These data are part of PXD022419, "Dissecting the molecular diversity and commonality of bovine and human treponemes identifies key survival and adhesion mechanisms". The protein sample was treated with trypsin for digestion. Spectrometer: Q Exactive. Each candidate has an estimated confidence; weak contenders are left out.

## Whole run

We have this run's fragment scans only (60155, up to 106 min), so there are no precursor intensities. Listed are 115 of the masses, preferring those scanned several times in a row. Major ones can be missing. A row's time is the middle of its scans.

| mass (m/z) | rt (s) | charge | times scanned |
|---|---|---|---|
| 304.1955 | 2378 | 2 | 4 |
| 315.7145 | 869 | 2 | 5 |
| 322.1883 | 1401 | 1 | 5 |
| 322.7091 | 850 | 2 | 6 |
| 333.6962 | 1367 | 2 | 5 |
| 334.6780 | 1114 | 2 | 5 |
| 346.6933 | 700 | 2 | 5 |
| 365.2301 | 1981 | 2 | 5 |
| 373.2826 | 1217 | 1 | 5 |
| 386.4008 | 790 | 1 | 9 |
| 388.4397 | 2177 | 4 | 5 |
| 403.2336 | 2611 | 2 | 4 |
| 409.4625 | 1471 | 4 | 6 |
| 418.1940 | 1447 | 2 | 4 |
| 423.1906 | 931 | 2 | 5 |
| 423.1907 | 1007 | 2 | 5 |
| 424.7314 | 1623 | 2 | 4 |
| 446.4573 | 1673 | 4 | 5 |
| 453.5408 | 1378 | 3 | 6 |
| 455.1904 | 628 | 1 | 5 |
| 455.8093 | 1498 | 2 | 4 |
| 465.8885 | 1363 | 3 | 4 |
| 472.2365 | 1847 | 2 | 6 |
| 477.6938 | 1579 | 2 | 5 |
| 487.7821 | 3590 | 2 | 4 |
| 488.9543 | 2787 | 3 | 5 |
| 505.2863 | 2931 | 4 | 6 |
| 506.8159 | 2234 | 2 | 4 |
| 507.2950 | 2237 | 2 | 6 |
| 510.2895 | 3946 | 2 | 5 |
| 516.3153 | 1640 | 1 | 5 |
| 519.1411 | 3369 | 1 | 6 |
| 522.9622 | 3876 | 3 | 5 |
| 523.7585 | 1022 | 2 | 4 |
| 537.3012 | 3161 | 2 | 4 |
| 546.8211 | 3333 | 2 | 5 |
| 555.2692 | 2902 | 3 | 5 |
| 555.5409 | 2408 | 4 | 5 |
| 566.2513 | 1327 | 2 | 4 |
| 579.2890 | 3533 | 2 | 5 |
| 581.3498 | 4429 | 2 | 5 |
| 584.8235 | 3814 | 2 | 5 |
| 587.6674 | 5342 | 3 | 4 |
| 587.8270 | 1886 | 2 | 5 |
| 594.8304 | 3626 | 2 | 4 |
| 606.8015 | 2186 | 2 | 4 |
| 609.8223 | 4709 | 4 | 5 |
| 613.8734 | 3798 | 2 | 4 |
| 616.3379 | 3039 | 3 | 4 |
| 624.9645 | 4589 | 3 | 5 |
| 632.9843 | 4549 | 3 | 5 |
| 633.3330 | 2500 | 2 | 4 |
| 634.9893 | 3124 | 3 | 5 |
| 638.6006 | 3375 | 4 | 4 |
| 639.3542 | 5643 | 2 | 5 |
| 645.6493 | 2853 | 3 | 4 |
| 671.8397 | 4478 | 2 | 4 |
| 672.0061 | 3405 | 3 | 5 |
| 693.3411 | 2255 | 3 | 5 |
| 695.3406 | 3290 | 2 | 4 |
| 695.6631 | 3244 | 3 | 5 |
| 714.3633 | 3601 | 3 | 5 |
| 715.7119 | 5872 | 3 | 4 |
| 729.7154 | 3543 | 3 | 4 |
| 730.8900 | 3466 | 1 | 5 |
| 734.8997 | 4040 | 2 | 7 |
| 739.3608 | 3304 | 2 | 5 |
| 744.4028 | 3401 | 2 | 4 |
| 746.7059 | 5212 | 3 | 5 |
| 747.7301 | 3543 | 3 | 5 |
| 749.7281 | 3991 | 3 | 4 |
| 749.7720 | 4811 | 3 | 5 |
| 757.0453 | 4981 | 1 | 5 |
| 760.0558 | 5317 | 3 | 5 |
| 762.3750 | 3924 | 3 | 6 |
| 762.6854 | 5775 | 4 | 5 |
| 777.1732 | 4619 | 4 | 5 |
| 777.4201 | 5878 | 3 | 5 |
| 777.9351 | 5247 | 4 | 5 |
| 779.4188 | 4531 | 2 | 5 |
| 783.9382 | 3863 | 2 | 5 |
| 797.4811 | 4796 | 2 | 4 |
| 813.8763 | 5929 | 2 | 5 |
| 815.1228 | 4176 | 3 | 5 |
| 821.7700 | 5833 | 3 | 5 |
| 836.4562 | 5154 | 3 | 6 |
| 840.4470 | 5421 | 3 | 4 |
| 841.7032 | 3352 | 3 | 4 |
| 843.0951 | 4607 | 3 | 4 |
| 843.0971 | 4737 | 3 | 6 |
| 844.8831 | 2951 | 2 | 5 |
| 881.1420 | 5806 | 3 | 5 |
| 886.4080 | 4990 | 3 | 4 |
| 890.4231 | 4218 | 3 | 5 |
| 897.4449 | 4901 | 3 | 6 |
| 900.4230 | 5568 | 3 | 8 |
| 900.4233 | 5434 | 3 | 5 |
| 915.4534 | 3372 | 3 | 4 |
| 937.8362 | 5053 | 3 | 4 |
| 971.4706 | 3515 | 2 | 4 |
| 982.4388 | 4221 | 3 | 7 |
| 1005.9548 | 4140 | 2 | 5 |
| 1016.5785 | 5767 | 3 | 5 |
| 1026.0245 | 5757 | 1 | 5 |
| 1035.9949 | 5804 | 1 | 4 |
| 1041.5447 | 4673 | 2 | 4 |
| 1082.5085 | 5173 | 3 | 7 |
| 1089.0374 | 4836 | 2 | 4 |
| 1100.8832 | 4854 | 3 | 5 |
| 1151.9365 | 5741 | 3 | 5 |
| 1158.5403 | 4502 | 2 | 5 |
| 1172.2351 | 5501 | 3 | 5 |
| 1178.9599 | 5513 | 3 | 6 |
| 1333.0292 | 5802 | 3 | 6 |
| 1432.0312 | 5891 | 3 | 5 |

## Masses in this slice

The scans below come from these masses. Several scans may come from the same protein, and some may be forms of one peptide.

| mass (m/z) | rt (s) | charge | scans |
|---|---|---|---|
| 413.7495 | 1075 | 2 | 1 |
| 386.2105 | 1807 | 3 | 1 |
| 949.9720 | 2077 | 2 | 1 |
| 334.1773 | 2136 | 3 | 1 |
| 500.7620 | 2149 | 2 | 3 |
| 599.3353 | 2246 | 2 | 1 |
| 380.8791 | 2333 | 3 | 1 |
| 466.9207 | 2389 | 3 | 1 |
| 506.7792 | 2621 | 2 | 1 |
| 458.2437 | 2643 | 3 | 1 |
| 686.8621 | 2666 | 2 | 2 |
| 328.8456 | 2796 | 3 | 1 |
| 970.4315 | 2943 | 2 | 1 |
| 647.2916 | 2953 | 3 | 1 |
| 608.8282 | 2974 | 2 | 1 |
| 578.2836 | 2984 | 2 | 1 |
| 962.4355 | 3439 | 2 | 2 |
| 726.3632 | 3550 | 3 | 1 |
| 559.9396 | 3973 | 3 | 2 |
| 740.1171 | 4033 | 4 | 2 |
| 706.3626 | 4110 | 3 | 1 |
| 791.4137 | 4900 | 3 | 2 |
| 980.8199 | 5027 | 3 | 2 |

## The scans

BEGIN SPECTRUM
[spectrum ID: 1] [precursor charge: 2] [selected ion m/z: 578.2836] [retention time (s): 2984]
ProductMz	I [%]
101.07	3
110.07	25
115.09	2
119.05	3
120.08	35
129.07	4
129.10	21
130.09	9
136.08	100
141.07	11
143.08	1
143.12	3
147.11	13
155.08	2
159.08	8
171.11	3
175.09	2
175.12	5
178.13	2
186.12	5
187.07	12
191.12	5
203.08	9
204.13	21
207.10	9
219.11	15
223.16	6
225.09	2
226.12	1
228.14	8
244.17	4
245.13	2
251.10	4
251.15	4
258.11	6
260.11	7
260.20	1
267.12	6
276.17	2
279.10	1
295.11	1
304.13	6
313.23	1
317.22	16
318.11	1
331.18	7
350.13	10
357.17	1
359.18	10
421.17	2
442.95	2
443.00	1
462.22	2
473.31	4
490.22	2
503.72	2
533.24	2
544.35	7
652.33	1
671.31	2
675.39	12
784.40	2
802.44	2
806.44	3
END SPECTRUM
Fragment assignments:
- internal AG-28, 101.07
- internal AG, 129.07
- y1-18, 129.10
- y1-17, 130.09
- imm. Y, 136.08
- internal IG-28, 143.12
- y1, 147.11
- a2, 159.08
- internal IG, 171.11
- internal MA-28, 175.09
- y2-18, 186.12
- b2, 187.07
- internal MA, 203.08
- y2, 204.13
- internal AGV, 228.14
- internal DY-28, 251.10
- internal MAG, 260.11
- internal YM-28, 267.12
- internal DY, 279.10
- internal YM, 295.11
- y3, 317.22
- b3, 350.13
- internal MAGV, 359.18
- y5, 473.31
- y6, 544.35
- y7, 675.39
- y8, 806.44
Peptide: ADYMMAGVIGK (0.99)

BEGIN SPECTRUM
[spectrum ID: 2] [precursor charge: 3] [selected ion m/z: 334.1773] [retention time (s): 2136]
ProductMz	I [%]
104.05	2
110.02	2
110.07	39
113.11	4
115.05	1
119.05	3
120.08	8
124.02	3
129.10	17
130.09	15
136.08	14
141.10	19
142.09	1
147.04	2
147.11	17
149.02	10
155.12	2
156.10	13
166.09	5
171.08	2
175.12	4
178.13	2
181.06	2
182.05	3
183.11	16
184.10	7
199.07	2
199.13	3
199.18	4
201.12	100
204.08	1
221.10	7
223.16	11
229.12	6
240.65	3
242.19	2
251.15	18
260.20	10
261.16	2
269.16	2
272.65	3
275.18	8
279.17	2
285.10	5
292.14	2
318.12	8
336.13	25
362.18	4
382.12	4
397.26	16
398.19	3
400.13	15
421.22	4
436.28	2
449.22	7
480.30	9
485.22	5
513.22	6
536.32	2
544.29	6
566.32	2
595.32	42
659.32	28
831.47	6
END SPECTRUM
Fragment assignments:
- imm. M, 104.05
- imm. H, 110.07
- y1-18, 129.10
- y1-17, 130.09
- y1, 147.11
- y3^2, 199.13
- a2, 201.12
- internal HL-28, 223.16
- b2, 229.12
- y4-64^2, 240.65
- y2-18, 242.19
- internal HL, 251.15
- y2, 260.20
- y4^2, 272.65
- internal M[Oxidation]H, 285.10
- y3, 397.26
- internal M[Oxidation]HL, 398.19
- internal DM[Oxidation]H, 400.13
- y4-64, 480.30
- internal IDM[Oxidation]H, 513.22
- y4, 544.29
- y5-64, 595.32
- y5, 659.32
Peptide: DLIDM[Oxidation]HLK (0.99)

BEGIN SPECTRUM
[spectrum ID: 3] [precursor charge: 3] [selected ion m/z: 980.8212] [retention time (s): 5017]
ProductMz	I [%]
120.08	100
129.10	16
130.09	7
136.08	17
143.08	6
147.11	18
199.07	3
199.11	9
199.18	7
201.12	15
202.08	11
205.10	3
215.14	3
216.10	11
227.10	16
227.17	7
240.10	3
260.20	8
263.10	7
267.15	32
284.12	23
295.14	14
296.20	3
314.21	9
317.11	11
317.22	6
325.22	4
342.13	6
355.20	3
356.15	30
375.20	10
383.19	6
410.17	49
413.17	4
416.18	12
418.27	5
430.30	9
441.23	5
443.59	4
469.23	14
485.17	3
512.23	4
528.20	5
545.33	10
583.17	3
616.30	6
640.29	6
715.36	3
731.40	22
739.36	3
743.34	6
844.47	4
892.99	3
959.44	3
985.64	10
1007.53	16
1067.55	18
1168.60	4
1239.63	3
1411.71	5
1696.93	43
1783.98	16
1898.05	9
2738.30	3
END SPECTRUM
Fragment assignments:
- imm. F, 120.08
- y1-18, 129.10
- y1-17, 130.09
- imm. Y, 136.08
- y1, 147.11
- a2, 267.15
- b2, 295.14
- internal PVK, 325.22
- internal PEE, 356.15
- b3, 410.17
- internal LPEE, 469.23
- internal PEEIF, 616.30
- internal PEEIFV, 715.36
- y6, 743.34
- y9, 1067.55
- y10, 1168.60
- y11, 1239.63
- y13, 1411.71
Peptide: FFDLPEEIFVEYTAATPVKGFNYDK (0.90)
Apparently also in the isolation window: NTGNDDLSIILSPEDADALKNVLLTGLK (3+, m/z 980.53): b2 216.10, y2 260.20, y3 317.22, y4 418.27, y9 985.64, y17 1783.98

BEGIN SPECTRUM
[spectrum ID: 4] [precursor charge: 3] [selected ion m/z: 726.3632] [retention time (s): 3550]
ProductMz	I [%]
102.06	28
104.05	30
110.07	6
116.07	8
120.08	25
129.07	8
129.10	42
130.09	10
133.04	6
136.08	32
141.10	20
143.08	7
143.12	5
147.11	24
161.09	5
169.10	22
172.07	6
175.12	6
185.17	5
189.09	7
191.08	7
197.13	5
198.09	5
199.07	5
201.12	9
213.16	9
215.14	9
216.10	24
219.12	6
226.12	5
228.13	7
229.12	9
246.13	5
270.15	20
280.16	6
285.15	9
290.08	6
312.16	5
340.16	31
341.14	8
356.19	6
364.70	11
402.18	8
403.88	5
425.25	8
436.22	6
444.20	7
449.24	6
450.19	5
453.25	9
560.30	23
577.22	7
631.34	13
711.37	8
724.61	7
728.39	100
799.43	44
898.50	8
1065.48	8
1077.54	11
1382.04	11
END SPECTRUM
Fragment assignments:
- imm. E, 102.06
- imm. M, 104.05
- y1-18, 129.10
- y1-17, 130.09
- imm. C(cam), 133.04
- y1, 147.11
- a2, 161.09
- b2, 189.09
- internal PAG, 226.12
- b3-18, 270.15
- internal GNL, 285.15
- internal PAGN, 340.16
- y7-17^2, 356.19
- y7^2, 364.70
- internal C[Carbamidomethyl]LQ, 402.18
- internal PAGNL, 453.25
- y5, 560.30
- b5, 577.22
- y6, 631.34
- y7-17, 711.37
- y7, 728.39
- y8, 799.43
- y9, 898.50
Peptide: STVEC[Carbamidomethyl]LQSMELVAPAGNLEK picked at isotope +1 (0.90)

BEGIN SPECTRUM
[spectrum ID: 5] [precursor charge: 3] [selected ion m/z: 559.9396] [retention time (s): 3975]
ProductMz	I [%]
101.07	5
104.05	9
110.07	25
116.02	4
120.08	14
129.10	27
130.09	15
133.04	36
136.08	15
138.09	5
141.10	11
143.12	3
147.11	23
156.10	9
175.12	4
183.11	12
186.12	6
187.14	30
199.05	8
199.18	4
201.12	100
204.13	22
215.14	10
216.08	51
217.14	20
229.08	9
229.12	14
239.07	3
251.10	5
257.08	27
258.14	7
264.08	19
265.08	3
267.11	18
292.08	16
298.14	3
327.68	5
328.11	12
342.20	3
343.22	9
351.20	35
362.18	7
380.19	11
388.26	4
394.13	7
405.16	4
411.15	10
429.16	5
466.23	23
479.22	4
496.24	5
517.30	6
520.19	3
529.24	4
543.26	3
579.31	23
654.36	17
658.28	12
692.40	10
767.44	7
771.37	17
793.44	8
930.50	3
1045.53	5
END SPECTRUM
Fragment assignments:
- imm. Q, 101.07
- imm. M, 104.05
- imm. H, 110.07
- y1-18, 129.10
- y1-17, 130.09
- imm. C(cam), 133.04
- imm. Y, 136.08
- y2^2, 138.09
- y1, 147.11
- a2, 201.12
- b2, 229.12
- y2-17, 258.14
- y5^2, 327.68
- internal LHE-18, 362.18
- internal LHE, 380.19
- y3, 388.26
- internal LC[Carbamidomethyl]M, 405.16
- y4, 517.30
- b4, 520.19
- internal DYLH, 529.24
- internal YLHE, 543.26
- y5, 654.36
- y6, 767.44
- y7, 930.50
- y8, 1045.53
Peptide: DLC[Carbamidomethyl]MIDYLHELQK (0.99)

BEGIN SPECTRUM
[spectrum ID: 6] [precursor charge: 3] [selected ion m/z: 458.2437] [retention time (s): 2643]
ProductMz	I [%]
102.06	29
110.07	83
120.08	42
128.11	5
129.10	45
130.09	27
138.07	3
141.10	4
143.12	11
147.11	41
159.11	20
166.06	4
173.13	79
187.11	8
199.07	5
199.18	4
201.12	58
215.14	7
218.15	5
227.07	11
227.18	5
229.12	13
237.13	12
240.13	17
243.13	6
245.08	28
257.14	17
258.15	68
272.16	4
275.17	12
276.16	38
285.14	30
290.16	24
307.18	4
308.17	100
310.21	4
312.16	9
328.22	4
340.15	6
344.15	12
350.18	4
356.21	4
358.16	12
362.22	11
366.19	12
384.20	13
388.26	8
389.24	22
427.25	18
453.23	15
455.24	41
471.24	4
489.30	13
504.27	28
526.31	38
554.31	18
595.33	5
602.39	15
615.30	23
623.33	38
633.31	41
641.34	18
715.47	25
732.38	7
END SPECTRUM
Fragment assignments:
- imm. E, 102.06
- imm. H, 110.07
- imm. F, 120.08
- y1-18, 129.10
- y1-17, 130.09
- a2, 143.12
- y1, 147.11
- internal VS-28, 159.11
- internal VS, 187.11
- internal IE-28, 215.14
- internal ED-18, 227.07
- internal VE, 229.12
- internal VH, 237.13
- internal IE, 243.13
- internal ED, 245.08
- internal HF-28, 257.14
- y2-18, 258.15
- y2, 276.16
- internal HF, 285.14
- b3-18, 290.16
- b3, 308.17
- internal EDI-18, 340.15
- internal VED, 344.15
- internal EDI, 358.16
- internal VHF, 384.20
- y3, 389.24
- a4, 427.25
- b4, 455.24
- internal HFVS, 471.24
- y4, 504.27
- a5, 526.31
- b5, 554.31
- y5-18, 615.30
- b6-18, 623.33
- y5, 633.31
- b6, 641.34
- y6, 732.38
Peptide: AVHFVSVEDIEK (0.99)
Apparently also in the isolation window: TVILTLGAK (2+, m/z 458.30): b2 201.12, y2 218.15, y3 275.17, y4 388.26, y5 489.30, y6 602.39, y7 715.47

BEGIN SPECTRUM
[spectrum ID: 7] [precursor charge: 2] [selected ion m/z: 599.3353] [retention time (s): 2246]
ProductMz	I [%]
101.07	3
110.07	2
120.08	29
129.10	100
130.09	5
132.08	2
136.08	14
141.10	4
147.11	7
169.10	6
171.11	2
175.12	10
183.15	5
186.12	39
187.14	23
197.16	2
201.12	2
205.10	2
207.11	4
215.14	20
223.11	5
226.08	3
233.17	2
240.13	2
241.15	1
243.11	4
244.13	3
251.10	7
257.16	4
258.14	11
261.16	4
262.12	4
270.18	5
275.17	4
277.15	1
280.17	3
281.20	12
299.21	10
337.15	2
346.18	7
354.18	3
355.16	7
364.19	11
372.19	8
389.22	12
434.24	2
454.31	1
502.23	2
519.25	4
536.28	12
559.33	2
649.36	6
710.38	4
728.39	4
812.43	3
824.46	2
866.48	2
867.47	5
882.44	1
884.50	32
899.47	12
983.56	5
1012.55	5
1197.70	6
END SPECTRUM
Fragment assignments:
- imm. Q, 101.07
- imm. F, 120.08
- y1-18, 129.10
- y1-17, 130.09
- imm. Y, 136.08
- y1, 147.11
- b2-17, 169.10
- b2, 186.12
- y2-18, 257.16
- y2-17, 258.14
- y2, 275.17
- b3-18, 281.20
- b3, 299.21
- internal ISY-18, 346.18
- internal ISY, 364.19
- y3-17, 372.19
- y3, 389.22
- y4-17, 519.25
- y4, 536.28
- y5, 649.36
- y6, 812.43
- y7-17, 882.44
- y7, 899.47
- y8, 1012.55
Peptide: GKISYLFNQK (0.99)

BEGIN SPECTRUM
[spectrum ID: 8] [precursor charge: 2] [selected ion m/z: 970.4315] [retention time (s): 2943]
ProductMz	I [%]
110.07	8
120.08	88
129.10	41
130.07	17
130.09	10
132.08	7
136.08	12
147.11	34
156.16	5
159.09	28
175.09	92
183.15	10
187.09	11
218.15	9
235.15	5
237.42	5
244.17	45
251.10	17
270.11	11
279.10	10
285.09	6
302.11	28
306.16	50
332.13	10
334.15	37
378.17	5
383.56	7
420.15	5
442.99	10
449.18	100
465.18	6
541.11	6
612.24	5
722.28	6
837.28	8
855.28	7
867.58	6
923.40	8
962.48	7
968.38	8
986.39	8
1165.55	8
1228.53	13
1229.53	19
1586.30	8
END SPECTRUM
Fragment assignments:
- imm. H, 110.07
- imm. F, 120.08
- y1-18, 129.10
- y1-17, 130.09
- imm. Y, 136.08
- y1, 147.11
- imm. W, 159.09
- y2, 244.17
- internal DY-28, 251.10
- internal DY, 279.10
- internal WD, 302.11
- a2, 306.16
- b2, 334.15
- internal DYV, 378.17
- b3, 449.18
- internal WDY, 465.18
- b4, 612.24
- y11-64, 1165.55
- y11, 1229.53
Peptide: FWDYVAEM[Oxidation]GDEHSIPK (0.90)

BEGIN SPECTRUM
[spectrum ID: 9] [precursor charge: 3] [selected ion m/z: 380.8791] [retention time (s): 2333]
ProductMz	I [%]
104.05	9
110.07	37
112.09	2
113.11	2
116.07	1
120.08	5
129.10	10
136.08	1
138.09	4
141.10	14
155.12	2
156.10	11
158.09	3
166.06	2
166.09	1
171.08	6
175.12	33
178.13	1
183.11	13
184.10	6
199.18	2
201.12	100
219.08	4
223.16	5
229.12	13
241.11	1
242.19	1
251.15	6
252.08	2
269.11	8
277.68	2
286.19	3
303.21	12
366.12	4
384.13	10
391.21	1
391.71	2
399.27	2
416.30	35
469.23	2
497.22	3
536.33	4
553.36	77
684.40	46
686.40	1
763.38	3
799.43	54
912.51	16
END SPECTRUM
Against scan 2, the neutral mass is about 140.11 Da heavier. The peaks in common include that scan's b2. Moved by the same mass: that scan's y4 to 684.40 (y5 here), y5 to 799.43 (y6 here).
Fragment assignments:
- imm. M, 104.05
- imm. H, 110.07
- imm. R-17, 112.09
- y1-17, 158.09
- y1, 175.12
- a2, 201.12
- internal HL-28, 223.16
- b2, 229.12
- internal MH-28, 241.11
- internal LK, 242.19
- internal HL, 251.15
- internal MH, 269.11
- y2-17, 286.19
- y2, 303.21
- internal DMH, 384.13
- y6-18^2, 391.21
- y6-17^2, 391.71
- y3-17, 399.27
- y3, 416.30
- internal IDMH, 497.22
- y4-17, 536.33
- y4, 553.36
- y5, 684.40
- y6, 799.43
- y7, 912.51
Peptide: DLIDMHLKR (0.99)

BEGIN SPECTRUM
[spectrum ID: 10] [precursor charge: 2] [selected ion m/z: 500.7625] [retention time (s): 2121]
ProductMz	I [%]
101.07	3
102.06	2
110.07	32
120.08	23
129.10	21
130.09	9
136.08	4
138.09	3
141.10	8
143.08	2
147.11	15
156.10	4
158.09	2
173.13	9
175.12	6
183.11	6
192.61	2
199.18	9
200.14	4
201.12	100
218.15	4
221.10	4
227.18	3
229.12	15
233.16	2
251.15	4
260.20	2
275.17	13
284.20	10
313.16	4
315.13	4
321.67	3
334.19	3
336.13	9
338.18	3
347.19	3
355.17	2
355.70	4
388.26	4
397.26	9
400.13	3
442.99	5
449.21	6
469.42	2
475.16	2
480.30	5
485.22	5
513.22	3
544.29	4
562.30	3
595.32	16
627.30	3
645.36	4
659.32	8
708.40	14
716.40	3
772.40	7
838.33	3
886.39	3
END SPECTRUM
The same neutral mass as scan 2, in a different charge state and at about the same time. The peaks in common include that scan's b2, y1, y2, y3, y4 and y5.
Fragment assignments:
- imm. H, 110.07
- y1-18, 129.10
- y1-17, 130.09
- y1, 147.11
- internal LI-28, 199.18
- a2, 201.12
- internal LI, 227.18
- b2, 229.12
- internal HL, 251.15
- y2, 260.20
- y3, 397.26
- internal DM[Oxidation]H, 400.13
- y4-64, 480.30
- internal IDM[Oxidation]H, 513.22
- y4, 544.29
- y5-64, 595.32
- y5, 659.32
- y6-64, 708.40
- y6, 772.40
Peptide: DLIDM[Oxidation]HLK (0.99)

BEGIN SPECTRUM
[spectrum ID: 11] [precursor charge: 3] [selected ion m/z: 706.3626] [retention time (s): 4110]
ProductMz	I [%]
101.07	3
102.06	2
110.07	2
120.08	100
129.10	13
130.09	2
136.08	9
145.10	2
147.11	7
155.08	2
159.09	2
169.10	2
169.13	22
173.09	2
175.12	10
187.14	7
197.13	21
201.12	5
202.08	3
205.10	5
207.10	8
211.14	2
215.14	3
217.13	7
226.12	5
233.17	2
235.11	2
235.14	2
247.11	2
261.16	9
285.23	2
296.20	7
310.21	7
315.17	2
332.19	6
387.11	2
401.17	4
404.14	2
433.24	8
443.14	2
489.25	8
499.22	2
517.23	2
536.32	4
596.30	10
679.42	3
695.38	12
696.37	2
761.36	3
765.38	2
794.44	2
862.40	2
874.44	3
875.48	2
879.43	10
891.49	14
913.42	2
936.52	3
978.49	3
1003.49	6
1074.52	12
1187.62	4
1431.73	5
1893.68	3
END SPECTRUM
Fragment assignments:
- imm. E, 102.06
- imm. H, 110.07
- imm. F, 120.08
- imm. Y, 136.08
- internal TA-28, 145.10
- internal TA-18, 155.08
- internal AP, 169.10
- internal TA, 173.09
- y1, 175.12
- a2, 187.14
- b2-18, 197.13
- b2, 215.14
- internal FI-28, 233.17
- internal FI, 261.16
- internal AEEA, 401.17
- y6, 761.36
- b8-18, 765.38
- y7, 874.44
- y8, 1003.49
- y9, 1074.52
- y10, 1187.62
- y12, 1431.73
Peptide: ITAEEAAPFIAELYNTAHR (0.90)
Apparently also in the isolation window: LSNSDISGGVFFPVVYTANK (3+, m/z 705.70): y1 147.11, b2 201.12, y3 332.19, y4 433.24, y5 596.30, y7 794.44, y8 891.49

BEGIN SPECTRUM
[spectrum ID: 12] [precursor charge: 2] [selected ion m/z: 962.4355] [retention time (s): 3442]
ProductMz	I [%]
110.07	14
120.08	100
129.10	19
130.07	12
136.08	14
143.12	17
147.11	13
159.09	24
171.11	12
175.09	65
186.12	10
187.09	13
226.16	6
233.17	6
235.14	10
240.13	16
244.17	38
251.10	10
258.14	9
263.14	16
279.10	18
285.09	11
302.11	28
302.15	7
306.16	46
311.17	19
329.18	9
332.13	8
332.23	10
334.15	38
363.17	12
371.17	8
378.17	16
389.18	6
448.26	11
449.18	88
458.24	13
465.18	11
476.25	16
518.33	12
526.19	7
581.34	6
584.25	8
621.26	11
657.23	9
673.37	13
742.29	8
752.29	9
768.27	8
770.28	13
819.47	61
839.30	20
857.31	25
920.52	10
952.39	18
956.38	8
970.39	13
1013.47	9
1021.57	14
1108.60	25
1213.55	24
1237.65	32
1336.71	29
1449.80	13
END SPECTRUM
Against scan 8, the neutral mass is about 15.99 Da lighter. Shared peaks include scan 8's b2, b3, y1 and y2. Moved by the same mass: scan 8's y11 to 1213.55.
Fragment assignments:
- imm. H, 110.07
- imm. F, 120.08
- y1-18, 129.10
- imm. Y, 136.08
- y1, 147.11
- imm. W, 159.09
- y2-18, 226.16
- y2, 244.17
- a2, 306.16
- internal AEM, 332.13
- b2, 334.15
- internal DYV, 378.17
- b3, 449.18
- internal WDY, 465.18
- y5, 581.34
- y9, 1013.47
- y11, 1213.55
Peptide: FWDYVAEMGDEHSIPK (0.90)
Apparently also in the isolation window: GISAFIVESTTPGFSVGKK (2+, m/z 963.03): b2 171.11, b3 258.14, b4 329.18, y3 332.23, b5 476.25, y5 518.33, y8 819.47, y9 920.52, y10 1021.57, y11 1108.60, y12 1237.65, y13 1336.71, y14 1449.80

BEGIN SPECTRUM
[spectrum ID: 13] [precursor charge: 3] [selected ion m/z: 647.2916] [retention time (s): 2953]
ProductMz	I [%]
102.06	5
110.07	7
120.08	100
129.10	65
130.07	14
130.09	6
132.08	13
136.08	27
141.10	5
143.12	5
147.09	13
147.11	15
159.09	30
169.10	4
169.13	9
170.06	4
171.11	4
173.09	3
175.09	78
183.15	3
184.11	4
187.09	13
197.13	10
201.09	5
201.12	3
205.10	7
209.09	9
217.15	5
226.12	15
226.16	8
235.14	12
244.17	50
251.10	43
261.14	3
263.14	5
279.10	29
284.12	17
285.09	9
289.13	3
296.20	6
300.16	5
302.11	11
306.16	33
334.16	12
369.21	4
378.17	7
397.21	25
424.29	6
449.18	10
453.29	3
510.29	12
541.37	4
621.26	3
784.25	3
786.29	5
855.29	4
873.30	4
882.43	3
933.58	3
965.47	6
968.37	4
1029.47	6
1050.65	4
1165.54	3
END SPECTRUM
The same neutral mass as scan 8, at another charge and at about the same time. Shared peaks include scan 8's b2, b3, y1 and y2.
Fragment assignments:
- imm. E, 102.06
- imm. H, 110.07
- imm. F, 120.08
- y1-18, 129.10
- y1-17, 130.09
- imm. Y, 136.08
- y1, 147.11
- imm. W, 159.09
- y2-18, 226.16
- y2, 244.17
- internal VAE, 300.16
- a2, 306.16
- b2, 334.16
- internal DYV, 378.17
- b3, 449.18
- y8, 882.43
- y9-64, 965.47
- y9, 1029.47
- y11-64, 1165.54
Peptide: FWDYVAEM[Oxidation]GDEHSIPK (0.90)

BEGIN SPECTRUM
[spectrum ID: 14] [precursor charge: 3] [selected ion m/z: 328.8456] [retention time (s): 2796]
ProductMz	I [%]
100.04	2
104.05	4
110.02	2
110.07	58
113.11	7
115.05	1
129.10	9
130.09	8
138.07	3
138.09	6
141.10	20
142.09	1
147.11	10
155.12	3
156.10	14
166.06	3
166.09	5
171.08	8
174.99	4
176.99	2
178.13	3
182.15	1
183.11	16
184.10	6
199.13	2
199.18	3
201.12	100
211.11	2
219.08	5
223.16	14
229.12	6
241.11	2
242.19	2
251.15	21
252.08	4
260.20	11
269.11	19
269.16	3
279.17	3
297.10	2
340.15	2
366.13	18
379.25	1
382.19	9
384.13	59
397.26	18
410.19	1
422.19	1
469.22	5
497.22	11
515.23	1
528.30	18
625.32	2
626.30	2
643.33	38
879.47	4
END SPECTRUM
Compared with scan 2, this peptide measures about 16.00 Da lighter. Shared peaks include that scan's b2, y1, y2, y3 and y3^2. Shifted by that mass: that scan's y4 to 528.30, y5 to 643.33.
Fragment assignments:
- imm. M, 104.05
- imm. H, 110.07
- y1-18, 129.10
- y1-17, 130.09
- y1, 147.11
- y3^2, 199.13
- a2, 201.12
- b2-18, 211.11
- internal HL-28, 223.16
- b2, 229.12
- internal MH-28, 241.11
- y2-18, 242.19
- internal HL, 251.15
- y2, 260.20
- internal MH, 269.11
- y3-18, 379.25
- internal MHL, 382.19
- internal DMH, 384.13
- y3, 397.26
- internal IDMH, 497.22
- y4, 528.30
- y5-18, 625.32
- y5-17, 626.30
- y5, 643.33
Peptide: DLIDMHLK (0.99)

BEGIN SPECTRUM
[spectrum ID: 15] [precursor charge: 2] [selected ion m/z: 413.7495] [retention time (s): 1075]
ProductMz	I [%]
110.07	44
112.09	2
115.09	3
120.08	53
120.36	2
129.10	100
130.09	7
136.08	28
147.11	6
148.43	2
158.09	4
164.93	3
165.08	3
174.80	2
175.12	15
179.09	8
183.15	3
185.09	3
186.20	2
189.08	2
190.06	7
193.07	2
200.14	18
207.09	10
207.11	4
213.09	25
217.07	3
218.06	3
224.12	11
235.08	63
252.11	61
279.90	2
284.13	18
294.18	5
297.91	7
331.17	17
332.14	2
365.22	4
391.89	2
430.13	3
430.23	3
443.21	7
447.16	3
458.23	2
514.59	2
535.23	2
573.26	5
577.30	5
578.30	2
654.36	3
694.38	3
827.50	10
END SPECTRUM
Fragment assignments: none made
Peptide: none found

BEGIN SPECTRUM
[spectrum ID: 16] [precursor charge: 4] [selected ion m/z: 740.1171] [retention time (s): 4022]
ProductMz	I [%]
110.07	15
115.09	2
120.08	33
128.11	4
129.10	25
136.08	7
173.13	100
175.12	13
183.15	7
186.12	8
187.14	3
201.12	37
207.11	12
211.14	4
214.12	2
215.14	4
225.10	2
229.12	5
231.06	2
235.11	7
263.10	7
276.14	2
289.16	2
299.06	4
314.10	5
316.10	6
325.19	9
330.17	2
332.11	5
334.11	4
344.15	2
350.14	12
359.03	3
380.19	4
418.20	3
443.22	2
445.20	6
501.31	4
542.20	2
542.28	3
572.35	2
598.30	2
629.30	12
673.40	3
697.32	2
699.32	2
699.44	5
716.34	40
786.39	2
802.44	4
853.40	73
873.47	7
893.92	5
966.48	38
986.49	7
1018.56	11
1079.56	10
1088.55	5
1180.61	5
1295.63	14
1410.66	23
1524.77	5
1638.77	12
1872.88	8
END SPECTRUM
Fragment assignments:
- imm. H, 110.07
- imm. F, 120.08
- imm. Y, 136.08
- a2, 173.13
- y1, 175.12
- internal PI-28, 183.15
- internal TL-28, 187.14
- b2, 201.12
- internal SF-28, 207.11
- internal PI, 211.14
- internal NV, 214.12
- internal TL, 215.14
- internal HS, 225.10
- internal DI, 229.12
- internal DD, 231.06
- internal SF, 235.11
- internal FD, 263.10
- internal M[Oxidation]K, 276.14
- internal DDT-18, 314.10
- internal EGM[Oxidation]-18, 316.10
- internal PIN, 325.19
- b3, 330.17
- internal DDT, 332.11
- internal EGM[Oxidation], 334.11
- internal DID, 344.15
- internal SFD, 350.14
- b7^2, 380.19
- y7-18^2, 418.20
- internal IDDT, 445.20
- y4, 542.28
- y5, 629.30
- y12-17^2, 697.32
- y6, 716.34
- y7, 853.40
- y8, 966.48
- b9, 986.49
- y9, 1079.56
- y10, 1180.61
- y11, 1295.63
- y12, 1410.66
- y14, 1638.77
- y16, 1872.88
Peptide: SLEGM[Oxidation]KPINVSFDIDDTLLHSSGYFR (0.99)
Apparently also in the isolation window: KGISTLVFDGIGSAAETAVINR (3+, m/z 740.41): b2 186.12, y2 289.16, y4 501.31, y5 572.35, y6 673.40, b7 699.44, y7 802.44, b10 1018.56

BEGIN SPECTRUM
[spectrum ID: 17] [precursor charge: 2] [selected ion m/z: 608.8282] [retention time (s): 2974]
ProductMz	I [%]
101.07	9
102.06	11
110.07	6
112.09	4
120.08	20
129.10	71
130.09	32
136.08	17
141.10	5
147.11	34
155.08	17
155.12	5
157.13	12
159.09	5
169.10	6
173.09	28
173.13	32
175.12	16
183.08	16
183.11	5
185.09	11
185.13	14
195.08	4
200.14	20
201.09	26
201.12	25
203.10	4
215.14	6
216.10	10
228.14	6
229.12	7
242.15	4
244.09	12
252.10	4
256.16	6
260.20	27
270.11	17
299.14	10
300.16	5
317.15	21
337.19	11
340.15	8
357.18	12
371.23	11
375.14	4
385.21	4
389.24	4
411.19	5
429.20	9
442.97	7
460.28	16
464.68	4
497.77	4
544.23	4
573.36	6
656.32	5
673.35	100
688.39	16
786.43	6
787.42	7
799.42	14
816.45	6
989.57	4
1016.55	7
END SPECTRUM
Fragment assignments:
- imm. Q, 101.07
- a1, 102.06
- y1-18, 129.10
- y1-17, 130.09
- y1, 147.11
- a2, 173.09
- b2-18, 183.08
- b2, 201.09
- y2, 260.20
- b3-18, 270.11
- internal DIA, 300.16
- internal LQD, 357.18
- y3-18, 371.23
- y3, 389.24
- internal DIAE, 429.20
- y4, 460.28
- y5, 573.36
- y6, 688.39
- y7-17, 799.42
- y7, 816.45
- y9, 1016.55
Peptide: EASLQDIAEIK (0.99)

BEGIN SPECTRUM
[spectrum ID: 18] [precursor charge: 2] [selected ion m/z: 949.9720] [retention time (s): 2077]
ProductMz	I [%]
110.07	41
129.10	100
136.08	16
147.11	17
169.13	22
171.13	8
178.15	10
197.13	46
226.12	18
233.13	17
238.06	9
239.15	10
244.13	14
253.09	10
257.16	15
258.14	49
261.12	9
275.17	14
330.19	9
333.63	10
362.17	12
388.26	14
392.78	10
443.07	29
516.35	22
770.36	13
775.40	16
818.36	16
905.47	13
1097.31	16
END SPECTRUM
Fragment assignments:
- imm. H, 110.07
- y1-18, 129.10
- imm. Y, 136.08
- y1, 147.11
- a2, 169.13
- b2, 197.13
- internal PY-28, 233.13
- internal DK, 244.13
- internal HD, 253.09
- y2-18, 257.16
- y2-17, 258.14
- internal PY, 261.12
- y2, 275.17
- internal PYT, 362.17
- y3, 388.26
- y4, 516.35
- y13^2, 770.36
Peptide: VPYTHDGFYSTDKIQK (0.90)

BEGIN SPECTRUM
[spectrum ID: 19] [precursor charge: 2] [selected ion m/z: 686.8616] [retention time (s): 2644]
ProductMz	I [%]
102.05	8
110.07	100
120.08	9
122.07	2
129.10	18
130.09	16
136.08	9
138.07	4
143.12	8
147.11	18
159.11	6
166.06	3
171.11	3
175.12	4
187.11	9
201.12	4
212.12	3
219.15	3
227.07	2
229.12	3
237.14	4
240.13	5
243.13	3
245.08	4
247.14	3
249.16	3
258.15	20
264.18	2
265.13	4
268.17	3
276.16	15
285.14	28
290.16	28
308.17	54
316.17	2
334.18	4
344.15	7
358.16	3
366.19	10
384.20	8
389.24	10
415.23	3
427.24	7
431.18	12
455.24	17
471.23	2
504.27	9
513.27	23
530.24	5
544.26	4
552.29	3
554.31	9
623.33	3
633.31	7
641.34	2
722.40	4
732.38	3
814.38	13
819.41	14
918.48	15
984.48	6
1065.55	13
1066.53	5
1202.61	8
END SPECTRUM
Same neutral mass as scan 6, at another charge and at about the same time. The peaks in common include that scan's b5, b6, y1, y2, y3, y4, y5 and y6.
Fragment assignments:
- imm. E, 102.05
- imm. H, 110.07
- imm. F, 120.08
- y1-18, 129.10
- y1-17, 130.09
- a2, 143.12
- y1, 147.11
- internal VS-28, 159.11
- b2, 171.11
- internal VS, 187.11
- internal VE-28, 201.12
- internal FV-28, 219.15
- internal ED-18, 227.07
- internal VE, 229.12
- internal VH, 237.14
- internal IE, 243.13
- internal ED, 245.08
- internal FV, 247.14
- y2-18, 258.15
- y2, 276.16
- internal HF, 285.14
- b3-18, 290.16
- b3, 308.17
- internal FVS-18, 316.17
- internal FVS, 334.18
- internal VED, 344.15
- internal EDI, 358.16
- internal VHF, 384.20
- y3, 389.24
- a4, 427.24
- internal SVED, 431.18
- b4, 455.24
- internal HFVS, 471.23
- y4, 504.27
- b5, 554.31
- b6-18, 623.33
- y5, 633.31
- b6, 641.34
- b7-18, 722.40
- y6, 732.38
- y7, 819.41
- y8, 918.48
- b9, 984.48
- y9, 1065.55
- y10, 1202.61
Peptide: AVHFVSVEDIEK (0.99)

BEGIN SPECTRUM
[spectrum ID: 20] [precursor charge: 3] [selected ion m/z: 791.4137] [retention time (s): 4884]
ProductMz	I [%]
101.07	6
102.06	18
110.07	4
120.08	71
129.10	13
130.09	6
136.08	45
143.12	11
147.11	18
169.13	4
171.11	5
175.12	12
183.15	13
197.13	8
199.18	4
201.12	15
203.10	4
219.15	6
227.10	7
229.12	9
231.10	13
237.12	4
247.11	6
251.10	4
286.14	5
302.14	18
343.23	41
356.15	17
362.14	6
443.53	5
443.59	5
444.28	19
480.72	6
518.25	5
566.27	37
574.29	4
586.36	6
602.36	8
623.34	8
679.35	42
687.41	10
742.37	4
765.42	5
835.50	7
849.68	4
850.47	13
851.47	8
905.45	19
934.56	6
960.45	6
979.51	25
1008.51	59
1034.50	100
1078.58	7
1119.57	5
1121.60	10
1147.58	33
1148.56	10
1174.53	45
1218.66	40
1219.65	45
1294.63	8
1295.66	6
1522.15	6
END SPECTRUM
Fragment assignments:
- imm. E, 102.06
- imm. F, 120.08
- y1-18, 129.10
- y1-17, 130.09
- imm. Y, 136.08
- y1, 147.11
- internal PV-28, 169.13
- internal PV, 197.13
- internal DL-28, 201.12
- internal PE, 227.10
- internal DL, 229.12
- y3, 343.23
- internal PEE, 356.15
- y4, 444.28
- b4, 566.27
- b9^2, 574.29
- y6, 586.36
- b5, 679.35
- y7, 687.41
- y8, 850.47
- b7, 905.45
- y9, 979.51
- b8, 1034.50
- y10, 1078.58
- b9, 1147.58
- b10, 1294.63
Peptide: RFFDLPEEIFVEYTAATPVK (0.99)

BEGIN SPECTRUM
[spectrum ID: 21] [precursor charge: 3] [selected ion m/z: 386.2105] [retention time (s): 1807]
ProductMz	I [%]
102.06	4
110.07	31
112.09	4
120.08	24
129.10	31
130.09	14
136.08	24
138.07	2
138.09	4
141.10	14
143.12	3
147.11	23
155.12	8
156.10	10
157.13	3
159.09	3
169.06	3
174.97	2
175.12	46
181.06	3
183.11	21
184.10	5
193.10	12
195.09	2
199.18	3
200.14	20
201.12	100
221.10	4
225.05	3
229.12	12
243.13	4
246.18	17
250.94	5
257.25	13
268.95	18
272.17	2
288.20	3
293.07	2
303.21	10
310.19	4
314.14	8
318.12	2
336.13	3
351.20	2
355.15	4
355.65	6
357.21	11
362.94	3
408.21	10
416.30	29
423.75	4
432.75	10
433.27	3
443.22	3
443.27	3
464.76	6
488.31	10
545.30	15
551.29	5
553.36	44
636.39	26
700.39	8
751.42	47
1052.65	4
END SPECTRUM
Compared with scan 9, the neutral mass is about 15.99 Da heavier. The peaks in common include scan 9's b2, y1, y2, y3 and y4. Moved by the same mass: that scan's y5 to 700.39.
Fragment assignments:
- imm. H, 110.07
- imm. R-17, 112.09
- y1, 175.12
- y3-17^2, 200.14
- a2, 201.12
- b2, 229.12
- y2, 303.21
- y6^2, 408.21
- y3, 416.30
- y7-64^2, 432.75
- y7^2, 464.76
- y4, 553.36
- y5-64, 636.39
- y5, 700.39
- y6-64, 751.42
Peptide: DLIDM[Oxidation]HLKR (0.99)

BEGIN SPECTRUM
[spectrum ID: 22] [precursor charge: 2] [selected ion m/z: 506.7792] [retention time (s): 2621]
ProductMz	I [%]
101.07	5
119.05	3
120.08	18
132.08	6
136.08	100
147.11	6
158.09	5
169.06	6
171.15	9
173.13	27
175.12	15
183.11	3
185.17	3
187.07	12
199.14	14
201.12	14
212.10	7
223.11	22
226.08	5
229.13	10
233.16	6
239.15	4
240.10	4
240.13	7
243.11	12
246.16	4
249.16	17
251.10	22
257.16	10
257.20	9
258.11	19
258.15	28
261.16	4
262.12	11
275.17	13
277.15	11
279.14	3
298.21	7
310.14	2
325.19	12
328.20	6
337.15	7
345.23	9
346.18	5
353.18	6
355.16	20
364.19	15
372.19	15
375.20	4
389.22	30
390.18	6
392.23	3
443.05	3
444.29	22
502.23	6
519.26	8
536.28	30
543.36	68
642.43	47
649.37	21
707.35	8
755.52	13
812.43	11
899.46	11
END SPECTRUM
Compared with scan 7, this peptide measures about 185.11 Da lighter. Recurring here: that scan's y1, y2, y3, y4, y5, y6 and y7.
Fragment assignments:
- imm. Q, 101.07
- imm. F, 120.08
- imm. Y, 136.08
- y1, 147.11
- a2, 173.13
- b2-18, 183.11
- b2, 201.12
- internal SY-28, 223.11
- internal LF-28, 233.16
- internal NQ, 243.11
- internal YL-28, 249.16
- internal SY, 251.10
- y2-18, 257.16
- y2-17, 258.15
- internal LF, 261.16
- internal FN, 262.12
- y2, 275.17
- internal YL, 277.15
- y5^2, 325.19
- b3-18, 346.18
- b3, 364.19
- y3-17, 372.19
- internal LFN, 375.20
- y3, 389.22
- internal FNQ, 390.18
- y4-17, 519.26
- y4, 536.28
- y5, 649.37
- y6, 812.43
- y7, 899.46
Peptide: ISYLFNQK (0.99)
Apparently also in the isolation window: EGALVVVVAR (2+, m/z 506.81): y1 175.12, b2 187.07, y2 246.16, b3 258.11, y3 345.23, y4 444.29, y5 543.36, y6 642.43, y7 755.52

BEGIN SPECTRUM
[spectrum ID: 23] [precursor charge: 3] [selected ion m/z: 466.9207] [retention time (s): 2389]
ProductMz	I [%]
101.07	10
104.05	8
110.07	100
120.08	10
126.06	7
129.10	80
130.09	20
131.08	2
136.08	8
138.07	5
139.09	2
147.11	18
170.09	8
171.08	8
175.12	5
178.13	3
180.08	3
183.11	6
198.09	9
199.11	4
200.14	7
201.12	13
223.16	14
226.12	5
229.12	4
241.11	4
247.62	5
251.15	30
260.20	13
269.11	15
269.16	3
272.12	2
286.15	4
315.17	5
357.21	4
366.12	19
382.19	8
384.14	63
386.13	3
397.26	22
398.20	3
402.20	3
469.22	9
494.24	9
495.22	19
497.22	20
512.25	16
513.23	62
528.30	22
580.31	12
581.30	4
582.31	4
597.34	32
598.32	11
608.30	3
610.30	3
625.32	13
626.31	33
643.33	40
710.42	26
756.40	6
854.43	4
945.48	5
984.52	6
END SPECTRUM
Against scan 14, this peptide measures about 414.23 Da heavier. Recurring here: that scan's y1, y2, y3, y4 and y5.
Fragment assignments:
- a1, 101.07
- imm. M, 104.05
- imm. H, 110.07
- y1-18, 129.10
- y1-17, 130.09
- y1, 147.11
- b2-18, 198.09
- internal AK, 200.14
- internal DL-28, 201.12
- internal HL-28, 223.16
- internal DL, 229.12
- internal MH-28, 241.11
- internal HL, 251.15
- y2, 260.20
- internal MH, 269.11
- internal AKD, 315.17
- internal KDL, 357.21
- internal MHL, 382.19
- internal DMH, 384.14
- y3, 397.26
- b4-17, 398.20
- internal SAKD, 402.20
- internal IDMH, 497.22
- b5-18, 512.25
- b5-17, 513.23
- y4, 528.30
- b6-18, 625.32
- b6-17, 626.31
- y5, 643.33
- y6, 756.40
- b8-17, 854.43
- y8, 984.52
Peptide: QSAKDLIDMHLK (0.99)

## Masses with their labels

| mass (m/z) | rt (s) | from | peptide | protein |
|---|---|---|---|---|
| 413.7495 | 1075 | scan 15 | unlabelled | - |
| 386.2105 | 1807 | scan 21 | DLIDM[Oxidation]HLKR | aphA |
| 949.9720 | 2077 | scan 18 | VPYTHDGFYSTDKIQK | aphA |
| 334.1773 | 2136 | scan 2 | DLIDM[Oxidation]HLK | aphA |
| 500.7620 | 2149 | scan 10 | DLIDM[Oxidation]HLK | aphA |
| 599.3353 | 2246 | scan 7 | GKISYLFNQK | aphA |
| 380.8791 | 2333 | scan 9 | DLIDMHLKR | aphA |
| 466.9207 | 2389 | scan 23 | QSAKDLIDMHLK | aphA |
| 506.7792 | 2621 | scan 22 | ISYLFNQK | aphA |
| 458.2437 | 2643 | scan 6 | AVHFVSVEDIEK | aphA |
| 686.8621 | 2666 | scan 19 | AVHFVSVEDIEK | aphA |
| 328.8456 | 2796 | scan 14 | DLIDMHLK | aphA |
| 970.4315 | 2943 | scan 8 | FWDYVAEM[Oxidation]GDEHSIPK | aphA |
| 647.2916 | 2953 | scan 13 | FWDYVAEM[Oxidation]GDEHSIPK | aphA |
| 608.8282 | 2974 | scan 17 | EASLQDIAEIK | Peptidase, U32 family (A0A0B7GVE1) |
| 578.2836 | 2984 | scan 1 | ADYMMAGVIGK | Peptidase, U32 family (A0A0B7GVE1) |
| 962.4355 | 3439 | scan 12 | FWDYVAEMGDEHSIPK | aphA |
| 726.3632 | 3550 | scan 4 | STVEC[Carbamidomethyl]LQSMELVAPAGNLEK picked at isotope +1 | Peptidase, U32 family (A0A0B7GVE1) |
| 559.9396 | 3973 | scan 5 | DLC[Carbamidomethyl]MIDYLHELQK | Peptidase, U32 family (A0A0B7GVE1) |
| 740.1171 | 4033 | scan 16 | SLEGM[Oxidation]KPINVSFDIDDTLLHSSGYFR | aphA |
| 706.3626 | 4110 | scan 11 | ITAEEAAPFIAELYNTAHR | Peptidase, U32 family (A0A0B7GVE1) |
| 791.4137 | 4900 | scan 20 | RFFDLPEEIFVEYTAATPVK | aphA |
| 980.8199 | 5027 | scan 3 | FFDLPEEIFVEYTAATPVKGFNYDK | aphA |

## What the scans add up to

- Scans 1, 4, 5, 11 and 17: 5 peptides of Peptidase, U32 family (TPHV1_40147, A0A0B7GVE1, Treponema phagedenis). These scans cover residues 2-21, 154-164, 254-266, 302-320 and 343-353 of its 432 residues.
- Scans 2, 3, 6, 7, 8, 9, 10, 12, 13, 14, 16, 18, 19, 20, 21, 22 and 23: 11 peptides of Class B acid phosphatase (aphA, A0A0B7GUH3, Treponema phagedenis). These scans cover residues 33-86, 100-138 and 168-193 of its 252 residues.